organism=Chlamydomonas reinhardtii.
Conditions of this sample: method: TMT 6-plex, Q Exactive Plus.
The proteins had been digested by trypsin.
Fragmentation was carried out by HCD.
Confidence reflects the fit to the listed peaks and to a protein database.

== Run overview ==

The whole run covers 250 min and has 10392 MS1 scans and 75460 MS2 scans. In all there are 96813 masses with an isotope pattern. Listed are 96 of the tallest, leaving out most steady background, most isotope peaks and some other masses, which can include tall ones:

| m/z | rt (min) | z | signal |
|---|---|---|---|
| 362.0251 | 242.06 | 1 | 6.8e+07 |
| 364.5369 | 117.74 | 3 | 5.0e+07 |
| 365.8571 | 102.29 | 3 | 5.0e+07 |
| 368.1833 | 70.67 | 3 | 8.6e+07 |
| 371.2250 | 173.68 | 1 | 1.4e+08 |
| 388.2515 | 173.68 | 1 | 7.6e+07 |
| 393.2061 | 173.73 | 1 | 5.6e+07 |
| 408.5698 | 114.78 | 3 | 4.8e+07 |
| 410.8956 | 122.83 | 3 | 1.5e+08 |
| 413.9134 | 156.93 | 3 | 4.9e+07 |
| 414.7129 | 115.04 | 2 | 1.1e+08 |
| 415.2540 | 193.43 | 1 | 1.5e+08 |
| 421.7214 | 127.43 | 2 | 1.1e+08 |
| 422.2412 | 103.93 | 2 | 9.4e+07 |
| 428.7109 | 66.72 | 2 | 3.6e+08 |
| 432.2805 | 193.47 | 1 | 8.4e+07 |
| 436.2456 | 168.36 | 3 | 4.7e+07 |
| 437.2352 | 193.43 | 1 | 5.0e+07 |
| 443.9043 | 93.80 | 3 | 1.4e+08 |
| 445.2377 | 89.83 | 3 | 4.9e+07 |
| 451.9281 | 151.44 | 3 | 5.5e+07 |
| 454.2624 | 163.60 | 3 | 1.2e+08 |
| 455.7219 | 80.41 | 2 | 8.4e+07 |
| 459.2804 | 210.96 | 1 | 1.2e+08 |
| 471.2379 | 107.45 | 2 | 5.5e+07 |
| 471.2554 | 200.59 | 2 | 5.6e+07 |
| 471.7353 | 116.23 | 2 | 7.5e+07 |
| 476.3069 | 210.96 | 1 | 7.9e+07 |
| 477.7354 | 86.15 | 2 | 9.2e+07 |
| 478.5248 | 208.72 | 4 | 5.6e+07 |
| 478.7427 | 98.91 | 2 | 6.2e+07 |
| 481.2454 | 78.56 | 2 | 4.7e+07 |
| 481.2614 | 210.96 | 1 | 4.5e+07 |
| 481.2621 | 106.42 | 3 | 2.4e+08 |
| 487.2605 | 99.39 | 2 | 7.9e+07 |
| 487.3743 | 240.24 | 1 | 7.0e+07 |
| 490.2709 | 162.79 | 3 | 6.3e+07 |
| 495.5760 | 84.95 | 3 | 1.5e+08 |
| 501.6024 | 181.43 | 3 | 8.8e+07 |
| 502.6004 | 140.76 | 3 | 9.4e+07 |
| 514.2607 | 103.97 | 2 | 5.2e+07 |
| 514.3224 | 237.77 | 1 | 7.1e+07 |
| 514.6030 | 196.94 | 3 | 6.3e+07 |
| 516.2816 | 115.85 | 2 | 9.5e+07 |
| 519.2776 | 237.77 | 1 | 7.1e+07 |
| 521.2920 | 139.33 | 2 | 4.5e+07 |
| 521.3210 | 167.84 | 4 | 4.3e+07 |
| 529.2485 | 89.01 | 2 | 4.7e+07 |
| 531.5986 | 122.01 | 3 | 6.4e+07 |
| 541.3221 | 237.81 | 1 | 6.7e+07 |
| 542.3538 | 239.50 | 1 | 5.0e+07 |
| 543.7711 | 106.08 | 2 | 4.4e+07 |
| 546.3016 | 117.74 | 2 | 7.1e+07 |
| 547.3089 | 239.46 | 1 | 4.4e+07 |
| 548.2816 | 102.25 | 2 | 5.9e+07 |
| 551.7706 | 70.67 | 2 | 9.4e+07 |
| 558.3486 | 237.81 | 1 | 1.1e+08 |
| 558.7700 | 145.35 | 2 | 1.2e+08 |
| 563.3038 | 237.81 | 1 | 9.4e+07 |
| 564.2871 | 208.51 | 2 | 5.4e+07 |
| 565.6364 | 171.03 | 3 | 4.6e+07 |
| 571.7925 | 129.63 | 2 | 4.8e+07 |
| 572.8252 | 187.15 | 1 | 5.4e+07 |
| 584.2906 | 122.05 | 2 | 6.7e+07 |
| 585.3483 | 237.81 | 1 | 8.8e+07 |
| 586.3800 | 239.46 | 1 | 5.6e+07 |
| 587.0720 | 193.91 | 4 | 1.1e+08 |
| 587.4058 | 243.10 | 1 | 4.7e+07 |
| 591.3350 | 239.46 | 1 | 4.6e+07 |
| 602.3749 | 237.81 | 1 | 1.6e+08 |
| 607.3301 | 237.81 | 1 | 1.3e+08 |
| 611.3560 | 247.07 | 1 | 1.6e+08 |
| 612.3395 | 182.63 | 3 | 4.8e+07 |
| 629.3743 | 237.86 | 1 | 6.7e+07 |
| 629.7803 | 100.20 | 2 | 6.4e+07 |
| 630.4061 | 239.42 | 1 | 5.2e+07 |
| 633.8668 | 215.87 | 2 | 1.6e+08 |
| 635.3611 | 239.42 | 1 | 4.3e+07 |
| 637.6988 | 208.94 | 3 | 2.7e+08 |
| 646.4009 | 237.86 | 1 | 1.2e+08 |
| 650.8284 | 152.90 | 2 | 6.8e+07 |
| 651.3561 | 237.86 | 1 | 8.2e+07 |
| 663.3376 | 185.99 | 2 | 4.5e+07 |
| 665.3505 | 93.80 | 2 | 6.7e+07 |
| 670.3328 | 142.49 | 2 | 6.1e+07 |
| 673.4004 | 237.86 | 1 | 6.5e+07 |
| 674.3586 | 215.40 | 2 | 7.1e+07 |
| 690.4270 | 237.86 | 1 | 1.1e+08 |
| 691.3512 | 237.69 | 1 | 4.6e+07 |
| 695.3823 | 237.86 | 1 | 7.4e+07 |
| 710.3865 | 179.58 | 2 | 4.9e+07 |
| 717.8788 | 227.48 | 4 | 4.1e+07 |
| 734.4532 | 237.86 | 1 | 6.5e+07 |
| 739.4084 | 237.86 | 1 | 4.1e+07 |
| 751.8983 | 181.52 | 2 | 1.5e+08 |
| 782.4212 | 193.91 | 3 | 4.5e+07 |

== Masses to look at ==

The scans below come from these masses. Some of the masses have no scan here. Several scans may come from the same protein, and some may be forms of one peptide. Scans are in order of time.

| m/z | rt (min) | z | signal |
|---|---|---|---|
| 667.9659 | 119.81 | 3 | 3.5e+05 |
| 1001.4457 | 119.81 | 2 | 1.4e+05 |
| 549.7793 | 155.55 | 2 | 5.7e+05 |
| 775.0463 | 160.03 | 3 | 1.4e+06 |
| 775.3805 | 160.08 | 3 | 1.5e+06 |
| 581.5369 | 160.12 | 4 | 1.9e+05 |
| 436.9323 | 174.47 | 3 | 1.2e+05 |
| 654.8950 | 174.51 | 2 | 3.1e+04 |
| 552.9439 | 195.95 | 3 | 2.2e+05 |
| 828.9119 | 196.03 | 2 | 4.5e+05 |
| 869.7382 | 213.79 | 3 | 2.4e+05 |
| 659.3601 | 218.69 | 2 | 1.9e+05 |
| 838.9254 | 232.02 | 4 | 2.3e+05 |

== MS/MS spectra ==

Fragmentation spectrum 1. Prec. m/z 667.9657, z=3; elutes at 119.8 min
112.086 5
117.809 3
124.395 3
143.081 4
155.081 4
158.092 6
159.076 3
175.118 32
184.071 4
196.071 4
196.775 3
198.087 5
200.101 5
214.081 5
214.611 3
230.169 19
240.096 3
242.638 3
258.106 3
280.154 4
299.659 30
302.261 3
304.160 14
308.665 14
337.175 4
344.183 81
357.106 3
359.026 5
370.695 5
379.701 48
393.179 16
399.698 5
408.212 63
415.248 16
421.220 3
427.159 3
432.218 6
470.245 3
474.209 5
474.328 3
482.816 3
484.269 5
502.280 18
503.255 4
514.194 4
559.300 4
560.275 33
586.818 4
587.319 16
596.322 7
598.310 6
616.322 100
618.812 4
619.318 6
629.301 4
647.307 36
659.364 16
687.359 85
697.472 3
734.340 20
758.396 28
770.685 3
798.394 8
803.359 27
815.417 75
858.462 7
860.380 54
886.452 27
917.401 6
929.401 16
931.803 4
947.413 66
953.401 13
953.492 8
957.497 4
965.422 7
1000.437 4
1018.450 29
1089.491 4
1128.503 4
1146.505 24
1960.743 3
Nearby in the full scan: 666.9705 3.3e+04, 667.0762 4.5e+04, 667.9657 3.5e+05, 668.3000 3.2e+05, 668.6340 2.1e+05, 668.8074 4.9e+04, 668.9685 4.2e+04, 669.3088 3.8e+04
Candidate peptides:
- [TMT6plex]-NASNAAGAASGS[Phospho]SSGAQER [very likely, 95%]
Source protein: JmjC domain-containing protein (CHLRE_03g175750v5, A0A2K3DXE4)
What each peak is: immonium R-17 (112.086), int. AA (143.081), y1-17 (158.092), int. AS (159.076), y1 (175.118), int. AQ (200.101), intact tag (230.169), int. QE-18 (240.096), int. QE (258.106), y2 (304.160), b2 (415.248), y3 (432.218), y10-98^2 (474.209), b3-18 (484.269), b3 (502.280), y4 (503.255), y10-18^2 (514.194), y5 (560.275), b4-18 (598.310), b4 (616.322), y6-18 (629.301), y6 (647.307), a5 (659.364), b5 (687.359), y7 (734.340), b6 (758.396), b7-17 (798.394), y8-98 (803.359), b7 (815.417), a8 (858.462), y9-98 (860.380), b8 (886.452), y10-98 (947.413), b9 (957.497), y11-98 (1018.450), y12-98 (1089.491), y13-98 (1146.505)

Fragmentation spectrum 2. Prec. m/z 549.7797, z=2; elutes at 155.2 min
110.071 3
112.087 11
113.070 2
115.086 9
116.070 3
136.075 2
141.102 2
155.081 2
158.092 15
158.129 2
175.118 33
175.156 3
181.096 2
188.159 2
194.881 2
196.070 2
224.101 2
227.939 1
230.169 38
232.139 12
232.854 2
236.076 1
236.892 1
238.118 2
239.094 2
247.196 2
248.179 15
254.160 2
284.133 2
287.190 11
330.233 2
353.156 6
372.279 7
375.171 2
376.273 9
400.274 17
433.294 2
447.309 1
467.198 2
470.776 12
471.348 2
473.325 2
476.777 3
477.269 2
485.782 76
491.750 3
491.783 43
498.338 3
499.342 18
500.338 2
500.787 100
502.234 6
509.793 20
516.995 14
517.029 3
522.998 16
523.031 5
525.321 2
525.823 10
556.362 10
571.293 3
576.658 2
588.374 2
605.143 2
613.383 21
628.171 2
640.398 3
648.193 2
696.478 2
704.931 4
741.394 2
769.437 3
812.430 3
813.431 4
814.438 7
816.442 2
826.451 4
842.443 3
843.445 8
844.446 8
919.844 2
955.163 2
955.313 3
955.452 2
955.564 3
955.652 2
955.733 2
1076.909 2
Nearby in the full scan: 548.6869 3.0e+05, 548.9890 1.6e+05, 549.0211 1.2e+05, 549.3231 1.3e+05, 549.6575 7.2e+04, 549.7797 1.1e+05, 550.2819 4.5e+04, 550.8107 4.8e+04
Candidate peptides:
- [TMT6plex]-GLVGGSS[Phospho]GR [likely, 75%]
- [TMT6plex]-GLVGGS[Phospho]SGR [long shot, 25%]
Too few site-determining ions to place the modification firmly.
Source protein: Protein kinase domain-containing protein (CHLRE_06g251050v5, A0A2K3DLY4)
What each peak is (best match): immonium R-17 (112.087), y1-17 (158.092), y1 (175.118), intact tag (230.169), y2 (232.139), b1 (287.190), a2 (372.279), b2 (400.274), a3 (471.348), b3 (499.342), p-98^2 (500.787), y6-98 (502.234), b4 (556.362), b5 (613.383), b7-98 (769.437), b8-98 (826.451)

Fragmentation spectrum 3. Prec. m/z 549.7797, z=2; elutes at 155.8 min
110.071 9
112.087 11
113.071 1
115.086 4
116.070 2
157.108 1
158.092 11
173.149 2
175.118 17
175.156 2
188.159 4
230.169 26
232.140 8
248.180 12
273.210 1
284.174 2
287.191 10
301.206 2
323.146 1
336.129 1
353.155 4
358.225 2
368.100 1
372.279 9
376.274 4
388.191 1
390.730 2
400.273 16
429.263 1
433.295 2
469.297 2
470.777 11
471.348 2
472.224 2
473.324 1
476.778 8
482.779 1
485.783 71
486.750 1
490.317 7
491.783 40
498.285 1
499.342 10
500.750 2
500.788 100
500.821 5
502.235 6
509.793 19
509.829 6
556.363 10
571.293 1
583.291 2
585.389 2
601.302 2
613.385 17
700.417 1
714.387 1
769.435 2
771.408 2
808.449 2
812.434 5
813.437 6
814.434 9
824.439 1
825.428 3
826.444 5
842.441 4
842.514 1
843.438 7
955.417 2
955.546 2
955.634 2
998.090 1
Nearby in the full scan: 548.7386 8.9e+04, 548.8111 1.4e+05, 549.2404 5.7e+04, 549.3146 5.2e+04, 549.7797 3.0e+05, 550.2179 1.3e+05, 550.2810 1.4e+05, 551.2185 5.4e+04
Candidate peptides:
- [TMT6plex]-GLVGGSS[Phospho]GR [very likely, 95%]
Source protein: Protein kinase domain-containing protein (CHLRE_06g251050v5, A0A2K3DLY4)
What each peak is: immonium R-17 (112.087), y1-18 (157.108), y1-17 (158.092), y1 (175.118), intact tag (230.169), y2 (232.140), b1 (287.191), a2 (372.279), y4-98 (388.191), b2 (400.273), a3 (471.348), b3 (499.342), p-98^2 (500.788), y6-98 (502.235), b4 (556.363), a5 (585.389), y7-98 (601.302), b5 (613.385), b6 (700.417), y8-98 (714.387), b7-98 (769.435)

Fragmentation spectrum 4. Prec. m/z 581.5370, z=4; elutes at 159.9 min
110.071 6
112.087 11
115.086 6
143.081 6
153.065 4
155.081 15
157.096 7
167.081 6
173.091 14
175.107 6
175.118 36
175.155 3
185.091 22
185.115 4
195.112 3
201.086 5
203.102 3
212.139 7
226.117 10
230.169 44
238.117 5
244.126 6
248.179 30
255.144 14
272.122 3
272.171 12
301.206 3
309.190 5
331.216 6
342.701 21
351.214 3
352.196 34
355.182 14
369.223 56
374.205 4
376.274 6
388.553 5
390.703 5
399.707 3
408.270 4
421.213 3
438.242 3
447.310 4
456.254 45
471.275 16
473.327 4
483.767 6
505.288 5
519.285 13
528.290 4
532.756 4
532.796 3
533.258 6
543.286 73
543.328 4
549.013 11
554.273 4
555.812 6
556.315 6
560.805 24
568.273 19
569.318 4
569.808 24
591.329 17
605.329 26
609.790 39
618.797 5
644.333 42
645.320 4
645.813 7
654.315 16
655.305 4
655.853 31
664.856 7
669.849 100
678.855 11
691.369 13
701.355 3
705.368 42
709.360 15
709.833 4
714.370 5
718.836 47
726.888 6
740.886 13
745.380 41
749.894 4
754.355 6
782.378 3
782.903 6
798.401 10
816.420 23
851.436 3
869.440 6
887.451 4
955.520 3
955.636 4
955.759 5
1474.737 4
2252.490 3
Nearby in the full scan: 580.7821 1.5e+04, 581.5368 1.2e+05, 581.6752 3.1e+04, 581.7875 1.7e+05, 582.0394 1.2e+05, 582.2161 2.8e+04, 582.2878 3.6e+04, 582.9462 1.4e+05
Candidate peptides:
- [TMT6plex]-TAS[Phospho]GRPGAGATAEAATTSSPPR [very likely, 90%]
- [TMT6plex]-T[Phospho]ASGRPGAGATAEAATTSSPPR [long shot, 5%]
Too few site-determining ions to place the modification firmly.
Source protein: Uncharacterized protein (CHLRE_16g669000v5, A0A2K3CUC8)
What each peak is (best match): immonium R-17 (112.087), int. AA-28 (115.086), int. AA (143.081), int. PG (155.081), int. SP-28 (157.096), int. SP-18 (167.081), int. AT (173.091), int. TT-28 (175.107), y1 (175.118), int. SP (185.091), y3^2 (185.115), int. PP (195.112), int. AE (201.086), int. TT (203.102), int. PGA (226.117), intact tag (230.169), int. ATA (244.126), y2-17 (255.144), int. AEA (272.122), y2 (272.171), b1 (331.216), b5-98^2 (342.701), y3-18 (351.214), y3-17 (352.196), y3 (369.223), y8-18^2 (399.707), y4-18 (438.242), y4 (456.254), b3-98 (471.275), b9-98^2 (483.767), b10-98^2 (519.285), b4-98 (528.290), b9^2 (532.756), y5 (543.286), b10^2 (568.273), b11-98^2 (569.808), b12-98^2 (605.329), b11-18^2 (609.790), b11^2 (618.797), y6 (644.333), b12^2 (654.315), b13-98^2 (669.849), b14-98^2 (705.368), b13-18^2 (709.833), b13^2 (718.836), b15-98^2 (740.886), y7 (745.380), b14^2 (754.355), b5 (782.378), y8-18 (798.401), y8 (816.420), y9-18 (869.440), y9 (887.451)

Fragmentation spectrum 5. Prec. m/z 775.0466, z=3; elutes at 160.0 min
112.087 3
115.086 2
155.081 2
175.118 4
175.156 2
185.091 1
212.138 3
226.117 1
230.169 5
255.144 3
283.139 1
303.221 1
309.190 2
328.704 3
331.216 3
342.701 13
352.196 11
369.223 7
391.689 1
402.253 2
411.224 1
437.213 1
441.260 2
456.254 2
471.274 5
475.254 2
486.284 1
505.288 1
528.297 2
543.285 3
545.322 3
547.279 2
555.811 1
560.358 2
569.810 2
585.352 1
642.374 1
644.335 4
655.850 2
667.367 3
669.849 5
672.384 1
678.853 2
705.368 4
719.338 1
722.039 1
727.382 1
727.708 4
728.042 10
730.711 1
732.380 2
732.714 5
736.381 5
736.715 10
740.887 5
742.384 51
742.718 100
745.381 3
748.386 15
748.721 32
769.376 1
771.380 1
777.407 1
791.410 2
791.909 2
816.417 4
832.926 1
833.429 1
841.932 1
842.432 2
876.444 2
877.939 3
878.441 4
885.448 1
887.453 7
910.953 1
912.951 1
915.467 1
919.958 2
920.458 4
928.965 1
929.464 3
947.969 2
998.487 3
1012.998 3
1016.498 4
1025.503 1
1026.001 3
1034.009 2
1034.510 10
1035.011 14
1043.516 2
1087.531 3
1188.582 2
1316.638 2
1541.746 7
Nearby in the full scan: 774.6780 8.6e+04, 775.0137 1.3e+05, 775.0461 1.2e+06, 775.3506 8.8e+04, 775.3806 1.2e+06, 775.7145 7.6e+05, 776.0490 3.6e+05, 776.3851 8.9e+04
Same neutral mass as scan 4, at another charge and at about the same time. The peaks in common include scan 4's y1, y3, y4, y5, y6, y7, y8 and y9.
Candidate peptides:
- [TMT6plex]-TAS[Phospho]GRPGAGATAEAATTSSPPR [near certain, 99%]
Source protein: Uncharacterized protein (CHLRE_16g669000v5, A0A2K3CUC8)
What each peak is: immonium R-17 (112.087), y1 (175.118), int. PGA (226.117), intact tag (230.169), y2-17 (255.144), int. PGAG (283.139), a1 (303.221), b1 (331.216), b5-98^2 (342.701), y3-17 (352.196), y3 (369.223), b5^2 (391.689), b2 (402.253), y4 (456.254), b3-98 (471.274), b4-98 (528.297), y5 (543.285), b11-98^2 (569.810), y6 (644.335), b13-98^2 (669.849), b14-98^2 (705.368), b15-98^2 (740.887), p-98^3 (742.384), p-98^3 13C (742.718), y7 (745.381), y17^2 (771.380), b16-98^2 (791.410), b16-98^2 13C (791.909), y8 (816.417), b17-98^2 (841.932), b17-98^2 13C (842.432), y19^2 (877.939), y19^2 13C (878.441), b18-98^2 (885.448), y9 (887.453), b19-98^2 (928.965), y21-98^2 (947.969), y10-18 (998.487), y10 (1016.498), y11 (1087.531), y12 (1188.582), y14 (1316.638), y17 (1541.746)

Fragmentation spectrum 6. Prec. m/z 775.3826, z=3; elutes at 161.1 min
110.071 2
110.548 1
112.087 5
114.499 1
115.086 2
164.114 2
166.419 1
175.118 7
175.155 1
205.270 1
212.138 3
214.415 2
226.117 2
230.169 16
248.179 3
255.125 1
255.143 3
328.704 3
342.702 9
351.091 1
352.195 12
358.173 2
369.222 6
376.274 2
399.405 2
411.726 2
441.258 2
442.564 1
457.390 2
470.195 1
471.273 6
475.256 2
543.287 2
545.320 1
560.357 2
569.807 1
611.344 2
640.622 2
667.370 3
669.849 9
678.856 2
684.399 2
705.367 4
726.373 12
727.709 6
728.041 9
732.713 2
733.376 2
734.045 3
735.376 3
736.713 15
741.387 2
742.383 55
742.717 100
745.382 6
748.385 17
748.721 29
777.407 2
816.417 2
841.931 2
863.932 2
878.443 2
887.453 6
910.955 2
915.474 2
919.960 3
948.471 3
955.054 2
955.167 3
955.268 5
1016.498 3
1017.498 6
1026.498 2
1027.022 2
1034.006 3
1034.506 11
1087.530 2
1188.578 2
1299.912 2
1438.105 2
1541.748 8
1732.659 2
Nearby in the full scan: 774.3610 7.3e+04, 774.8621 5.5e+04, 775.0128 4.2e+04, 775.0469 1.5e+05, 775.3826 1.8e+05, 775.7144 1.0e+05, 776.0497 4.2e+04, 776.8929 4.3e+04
Candidate peptides:
- [TMT6plex]-T[Phospho]ASGRPGAGATAEAATTSSPPR isolated at M+1 [toss-up, 55%]
- [TMT6plex]-TAS[Phospho]GRPGAGATAEAATTSSPPR isolated at M+1 [toss-up, 45%]
Too few site-determining ions to place the modification firmly.
Source protein: Uncharacterized protein (CHLRE_16g669000v5, A0A2K3CUC8)
What each peak is (best match): immonium R-17 (112.087), y1 (175.118), int. PGA (226.117), intact tag (230.169), y2-17 (255.143), b5-98^2 (342.702), y3-17 (352.195), y3 (369.222), b3-98 (471.273), y5 (543.287), b11-98^2 (569.807), b13-98^2 (669.849), b5-98 (684.399), b14-98^2 (705.367), p-98^3 (742.383), p-98^3 13C (742.717), y7 (745.382), y8 (816.417), b17-98^2 (841.931), y9 (887.453), y21-17^2 (948.471), y10 (1016.498), y10 13C (1017.498), y11 (1087.530), y12 (1188.578), y17 (1541.748)

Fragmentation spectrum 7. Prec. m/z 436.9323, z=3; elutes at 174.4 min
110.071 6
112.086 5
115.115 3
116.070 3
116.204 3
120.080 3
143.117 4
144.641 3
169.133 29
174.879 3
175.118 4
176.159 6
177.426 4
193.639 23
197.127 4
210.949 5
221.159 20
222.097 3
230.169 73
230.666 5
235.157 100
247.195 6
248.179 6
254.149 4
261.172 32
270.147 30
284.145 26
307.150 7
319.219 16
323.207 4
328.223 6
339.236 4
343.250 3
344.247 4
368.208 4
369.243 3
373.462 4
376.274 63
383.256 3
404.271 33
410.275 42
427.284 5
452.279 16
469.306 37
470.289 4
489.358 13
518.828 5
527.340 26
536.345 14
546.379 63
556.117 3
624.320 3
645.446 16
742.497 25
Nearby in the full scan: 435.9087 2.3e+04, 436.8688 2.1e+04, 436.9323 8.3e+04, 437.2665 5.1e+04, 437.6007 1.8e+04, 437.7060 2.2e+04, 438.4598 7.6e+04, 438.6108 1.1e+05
Candidate peptides:
- [TMT6plex]-RT[Phospho]PVGLK[TMT6plex] [near certain, 99%]
Source protein: Protein kinase domain-containing protein (CHLRE_16g649100v5, A0A2K3CSP4)
What each peak is: immonium R-17 (112.086), int. PV-28 (169.133), b1^2 (193.639), int. PV (197.127), intact tag (230.169), b2-98^2 (235.157), int. PVG (254.149), b2^2 (284.145), y1 (376.274), p-98^3 (404.271), b2-98 (469.306), y2 (489.358), y3 (546.379), y4 (645.446), y5 (742.497)

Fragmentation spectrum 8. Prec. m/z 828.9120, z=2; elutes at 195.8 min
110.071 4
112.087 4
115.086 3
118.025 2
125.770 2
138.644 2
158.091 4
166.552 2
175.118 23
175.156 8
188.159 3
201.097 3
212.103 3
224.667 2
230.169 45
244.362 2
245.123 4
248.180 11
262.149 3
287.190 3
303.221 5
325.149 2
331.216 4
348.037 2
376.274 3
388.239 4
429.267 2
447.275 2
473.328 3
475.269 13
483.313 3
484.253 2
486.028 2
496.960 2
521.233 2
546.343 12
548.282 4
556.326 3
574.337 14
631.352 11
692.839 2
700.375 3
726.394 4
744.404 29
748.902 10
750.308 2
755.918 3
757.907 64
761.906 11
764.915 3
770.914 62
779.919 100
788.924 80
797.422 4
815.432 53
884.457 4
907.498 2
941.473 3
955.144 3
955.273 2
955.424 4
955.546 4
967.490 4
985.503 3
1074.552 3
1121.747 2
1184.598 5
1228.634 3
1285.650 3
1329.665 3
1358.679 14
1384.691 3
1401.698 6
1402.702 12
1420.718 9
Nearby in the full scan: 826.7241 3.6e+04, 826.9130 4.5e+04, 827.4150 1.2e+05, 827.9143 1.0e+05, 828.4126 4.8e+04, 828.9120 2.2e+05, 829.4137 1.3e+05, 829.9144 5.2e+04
Candidate peptides:
- [TMT6plex]-TGSVTS[Phospho]PSGAGALSR [very likely, 90%]
- [TMT6plex]-TGSVT[Phospho]SPSGAGALSR [long shot, 10%]
Too few site-determining ions to place the modification firmly.
Source protein: Uncharacterized protein (CHLRE_16g669000v5, A0A2K3CUC8)
What each peak is (best match): immonium R-17 (112.087), y1-17 (158.091), y1 (175.118), intact tag (230.169), y2-17 (245.123), y2 (262.149), a1 (303.221), b1 (331.216), b2 (388.239), a3 (447.275), b3 (475.269), a4 (546.343), b4-18 (556.326), b4 (574.337), y7 (631.352), y8-18 (700.375), b6-98 (744.404), p-98^2 (779.919), y9-18 (797.422), y9 (815.432), y10-98 (884.457), b9-98 (985.503), b12-98 (1184.598)

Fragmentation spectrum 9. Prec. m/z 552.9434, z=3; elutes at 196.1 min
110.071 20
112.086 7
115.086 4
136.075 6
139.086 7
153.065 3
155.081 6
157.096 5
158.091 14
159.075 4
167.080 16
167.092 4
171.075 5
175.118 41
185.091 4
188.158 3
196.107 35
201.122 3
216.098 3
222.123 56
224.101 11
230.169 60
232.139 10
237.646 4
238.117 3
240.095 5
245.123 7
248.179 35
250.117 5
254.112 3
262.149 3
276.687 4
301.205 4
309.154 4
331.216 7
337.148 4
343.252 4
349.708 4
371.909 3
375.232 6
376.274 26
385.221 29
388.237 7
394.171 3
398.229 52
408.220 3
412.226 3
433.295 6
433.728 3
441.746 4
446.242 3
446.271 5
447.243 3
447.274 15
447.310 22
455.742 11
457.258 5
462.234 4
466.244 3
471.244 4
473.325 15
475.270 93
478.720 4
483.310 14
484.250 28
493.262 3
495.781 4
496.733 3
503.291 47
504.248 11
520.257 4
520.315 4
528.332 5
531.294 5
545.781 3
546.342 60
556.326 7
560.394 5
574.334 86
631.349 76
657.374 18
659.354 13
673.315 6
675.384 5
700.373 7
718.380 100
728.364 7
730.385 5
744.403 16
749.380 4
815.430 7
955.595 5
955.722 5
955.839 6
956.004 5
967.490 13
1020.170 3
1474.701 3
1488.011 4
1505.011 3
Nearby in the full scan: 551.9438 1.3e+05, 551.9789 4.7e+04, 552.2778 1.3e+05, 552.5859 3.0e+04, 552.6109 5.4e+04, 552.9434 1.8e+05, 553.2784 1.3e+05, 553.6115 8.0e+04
Same neutral mass as scan 8, in a different charge state and at about the same time. Shared peaks include that scan's b1, b2, b3, b4, y1, y2, y7 and y9.
Candidate peptides:
- [TMT6plex]-TGSVTS[Phospho]PSGAGALSR [very likely, 95%]
Source protein: Uncharacterized protein (CHLRE_16g669000v5, A0A2K3CUC8)
What each peak is: immonium R-17 (112.086), int. PS-28 (157.096), y1-17 (158.091), int. PS-18 (167.080), y1 (175.118), int. PS (185.091), int. VT (201.122), int. SGA (216.098), intact tag (230.169), y2-17 (245.123), y2 (262.149), b1 (331.216), y3 (375.232), b2 (388.237), y9^2 (408.220), y4 (446.271), a3 (447.274), b3-18 (457.258), b3 (475.270), y5 (503.291), a4 (546.342), b4-18 (556.326), b4 (574.334), y7 (631.349), b5-18 (657.374), b5 (675.384), y8-18 (700.373), y8 (718.380), b6-98 (744.403), y9 (815.430)

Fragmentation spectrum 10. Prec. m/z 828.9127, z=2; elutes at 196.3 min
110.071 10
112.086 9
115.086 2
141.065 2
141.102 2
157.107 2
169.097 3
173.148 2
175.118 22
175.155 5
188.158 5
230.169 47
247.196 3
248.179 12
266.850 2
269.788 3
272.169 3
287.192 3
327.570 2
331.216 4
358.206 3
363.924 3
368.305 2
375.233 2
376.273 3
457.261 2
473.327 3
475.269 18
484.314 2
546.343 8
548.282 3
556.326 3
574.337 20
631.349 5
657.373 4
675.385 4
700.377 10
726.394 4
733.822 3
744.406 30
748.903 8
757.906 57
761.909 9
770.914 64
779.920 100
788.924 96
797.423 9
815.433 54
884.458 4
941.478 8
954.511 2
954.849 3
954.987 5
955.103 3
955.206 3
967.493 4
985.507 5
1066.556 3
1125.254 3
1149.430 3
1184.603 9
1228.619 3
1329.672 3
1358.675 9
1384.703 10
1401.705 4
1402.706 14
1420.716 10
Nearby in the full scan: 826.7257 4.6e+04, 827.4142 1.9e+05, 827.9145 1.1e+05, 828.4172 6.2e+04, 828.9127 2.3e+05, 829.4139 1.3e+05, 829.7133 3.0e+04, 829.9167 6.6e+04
Same precursor as scan 8. Shared peaks include that scan's b1, b3, b4, y1, y7 and y9.
Candidate peptides:
- [TMT6plex]-TGSVTS[Phospho]PSGAGALSR [very likely, 90%]
- [TMT6plex]-TGSVTS[Phospho]PSAGGALSR [long shot, 10%]
Two adjacent residues could be the other way round.
Source protein: Uncharacterized protein (CHLRE_16g669000v5, A0A2K3CUC8)
What each peak is (best match): immonium R-17 (112.086), y1-18 (157.107), y1 (175.118), intact tag (230.169), b1 (331.216), y3-17 (358.206), y3 (375.233), b3-18 (457.261), b3 (475.269), a4 (546.343), b4-18 (556.326), b4 (574.337), y7 (631.349), b5-18 (657.373), b5 (675.385), y8-18 (700.377), b6-98 (744.406), p-98^2 (779.920), y9-18 (797.423), y9 (815.433), y10-98 (884.458), b9-98 (985.507), b12-98 (1184.603), y14-98 (1228.619)

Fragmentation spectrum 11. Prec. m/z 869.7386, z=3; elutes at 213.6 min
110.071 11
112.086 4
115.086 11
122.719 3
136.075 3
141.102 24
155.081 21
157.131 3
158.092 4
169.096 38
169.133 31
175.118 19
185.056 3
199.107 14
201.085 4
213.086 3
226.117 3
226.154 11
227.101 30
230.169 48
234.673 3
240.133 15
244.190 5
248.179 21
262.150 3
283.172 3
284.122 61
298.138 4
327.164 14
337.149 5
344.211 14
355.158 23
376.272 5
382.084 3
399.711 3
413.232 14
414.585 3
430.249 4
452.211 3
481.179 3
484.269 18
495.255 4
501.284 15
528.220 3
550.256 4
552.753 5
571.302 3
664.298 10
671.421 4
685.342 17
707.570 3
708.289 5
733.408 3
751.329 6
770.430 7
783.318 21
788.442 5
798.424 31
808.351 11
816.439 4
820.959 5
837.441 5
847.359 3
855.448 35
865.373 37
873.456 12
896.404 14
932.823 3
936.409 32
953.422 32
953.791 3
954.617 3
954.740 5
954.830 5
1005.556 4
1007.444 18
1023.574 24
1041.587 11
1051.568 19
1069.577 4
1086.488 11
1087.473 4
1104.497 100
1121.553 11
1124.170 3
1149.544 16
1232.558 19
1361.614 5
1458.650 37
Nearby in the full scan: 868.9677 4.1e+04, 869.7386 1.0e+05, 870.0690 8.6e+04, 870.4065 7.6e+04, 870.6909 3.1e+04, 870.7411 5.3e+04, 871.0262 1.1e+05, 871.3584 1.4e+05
Candidate peptides:
- [TMT6plex]-NS[Phospho]ASGGLGPVPEGAPAAGGSGGGGSSSR [very likely, 95%]
- [TMT6plex]-NSAS[Phospho]GGLGPVPEGAPAAGGSGGGGSSSR [long shot, 5%]
Too few site-determining ions to place the modification firmly.
Source protein: Flagellar associated protein (CHLRE_09g411250v5, A0A2K3DFL3)
What each peak is (best match): immonium R-17 (112.086), int. AP-28 (141.102), int. GP (155.081), y1-17 (158.092), int. AP (169.096), y1 (175.118), int. PE-28 (199.107), int. GAP (226.117), int. PE (227.101), intact tag (230.169), int. APA (240.133), y2 (262.150), int. PEG (284.122), b1 (344.211), int. PEGA (355.158), b2-98 (413.232), int. PEGAP (452.211), b3-98 (484.269), y6 (550.256), y14^2 (552.753), b4-98 (571.302), y8 (664.298), b6-98 (685.342), b5-18 (708.289), y9 (751.329), b6 (783.318), b7-98 (798.424), y10 (808.351), y11-18 (847.359), b8-98 (855.448), y11 (865.373), b7 (896.404), y12 (936.409), b8 (953.422), y13 (1007.444), b10-98 (1051.568), y14-18 (1086.488), y14-17 (1087.473), y14 (1104.497), a10 (1121.553), b10 (1149.544), y16 (1232.558), y18 (1458.650)

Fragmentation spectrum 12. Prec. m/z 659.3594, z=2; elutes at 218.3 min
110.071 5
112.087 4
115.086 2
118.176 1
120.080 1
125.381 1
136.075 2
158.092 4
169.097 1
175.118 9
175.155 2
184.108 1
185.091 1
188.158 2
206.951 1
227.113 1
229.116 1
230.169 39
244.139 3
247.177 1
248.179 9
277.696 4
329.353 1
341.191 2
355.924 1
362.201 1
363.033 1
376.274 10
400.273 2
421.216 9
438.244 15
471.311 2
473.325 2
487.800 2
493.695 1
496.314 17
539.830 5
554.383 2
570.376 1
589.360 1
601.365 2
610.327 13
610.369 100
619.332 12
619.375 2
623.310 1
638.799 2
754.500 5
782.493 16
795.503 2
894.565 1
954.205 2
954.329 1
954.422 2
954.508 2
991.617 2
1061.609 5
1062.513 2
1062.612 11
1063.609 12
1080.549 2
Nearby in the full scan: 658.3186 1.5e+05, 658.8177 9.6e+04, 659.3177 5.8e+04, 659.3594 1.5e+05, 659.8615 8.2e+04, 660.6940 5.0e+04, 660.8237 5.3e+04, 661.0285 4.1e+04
Candidate peptides: no peptide assigned

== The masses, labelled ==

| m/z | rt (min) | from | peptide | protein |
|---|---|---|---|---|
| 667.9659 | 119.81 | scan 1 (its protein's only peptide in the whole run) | [TMT6plex]-NASNAAGAASGS[Phospho]SSGAQER | JmjC domain-containing protein (A0A2K3DXE4) (rests on one peptide) |
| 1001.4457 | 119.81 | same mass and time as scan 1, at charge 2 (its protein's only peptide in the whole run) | [TMT6plex]-NASNAAGAASGS[Phospho]SSGAQER | JmjC domain-containing protein (A0A2K3DXE4) (rests on one peptide) |
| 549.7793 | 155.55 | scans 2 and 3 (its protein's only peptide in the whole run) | [TMT6plex]-GLVGGSS[Phospho]GR | Protein kinase domain-containing protein (A0A2K3DLY4) (rests on one peptide) |
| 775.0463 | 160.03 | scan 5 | [TMT6plex]-TAS[Phospho]GRPGAGATAEAATTSSPPR | Uncharacterized protein (A0A2K3CUC8) |
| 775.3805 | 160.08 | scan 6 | [TMT6plex]-T[Phospho]ASGRPGAGATAEAATTSSPPR isolated at M+1 (site uncertain) | Uncharacterized protein (A0A2K3CUC8) |
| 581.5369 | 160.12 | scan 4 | [TMT6plex]-TAS[Phospho]GRPGAGATAEAATTSSPPR (site uncertain) | Uncharacterized protein (A0A2K3CUC8) |
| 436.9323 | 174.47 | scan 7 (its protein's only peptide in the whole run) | [TMT6plex]-RT[Phospho]PVGLK[TMT6plex] | Protein kinase domain-containing protein (A0A2K3CSP4) (rests on one peptide) |
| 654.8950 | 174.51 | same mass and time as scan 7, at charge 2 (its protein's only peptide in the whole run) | [TMT6plex]-RT[Phospho]PVGLK[TMT6plex] | Protein kinase domain-containing protein (A0A2K3CSP4) (rests on one peptide) |
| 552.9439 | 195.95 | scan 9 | [TMT6plex]-TGSVTS[Phospho]PSGAGALSR | Uncharacterized protein (A0A2K3CUC8) |
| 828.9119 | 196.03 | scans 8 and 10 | [TMT6plex]-TGSVTS[Phospho]PSGAGALSR (site uncertain) | Uncharacterized protein (A0A2K3CUC8) |
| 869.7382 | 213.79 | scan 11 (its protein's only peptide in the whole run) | [TMT6plex]-NS[Phospho]ASGGLGPVPEGAPAAGGSGGGGSSSR (site uncertain) | Flagellar associated protein (A0A2K3DFL3) (rests on one peptide) |
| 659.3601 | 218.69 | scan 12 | no label | - |
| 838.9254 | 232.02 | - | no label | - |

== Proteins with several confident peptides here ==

- Scans 4, 5, 6, 8, 9 and 10: 2 peptides of Uncharacterized protein (CHLRE_16g669000v5, A0A2K3CUC8). These scans cover residues 156-177 and 299-313 of its 973 residues.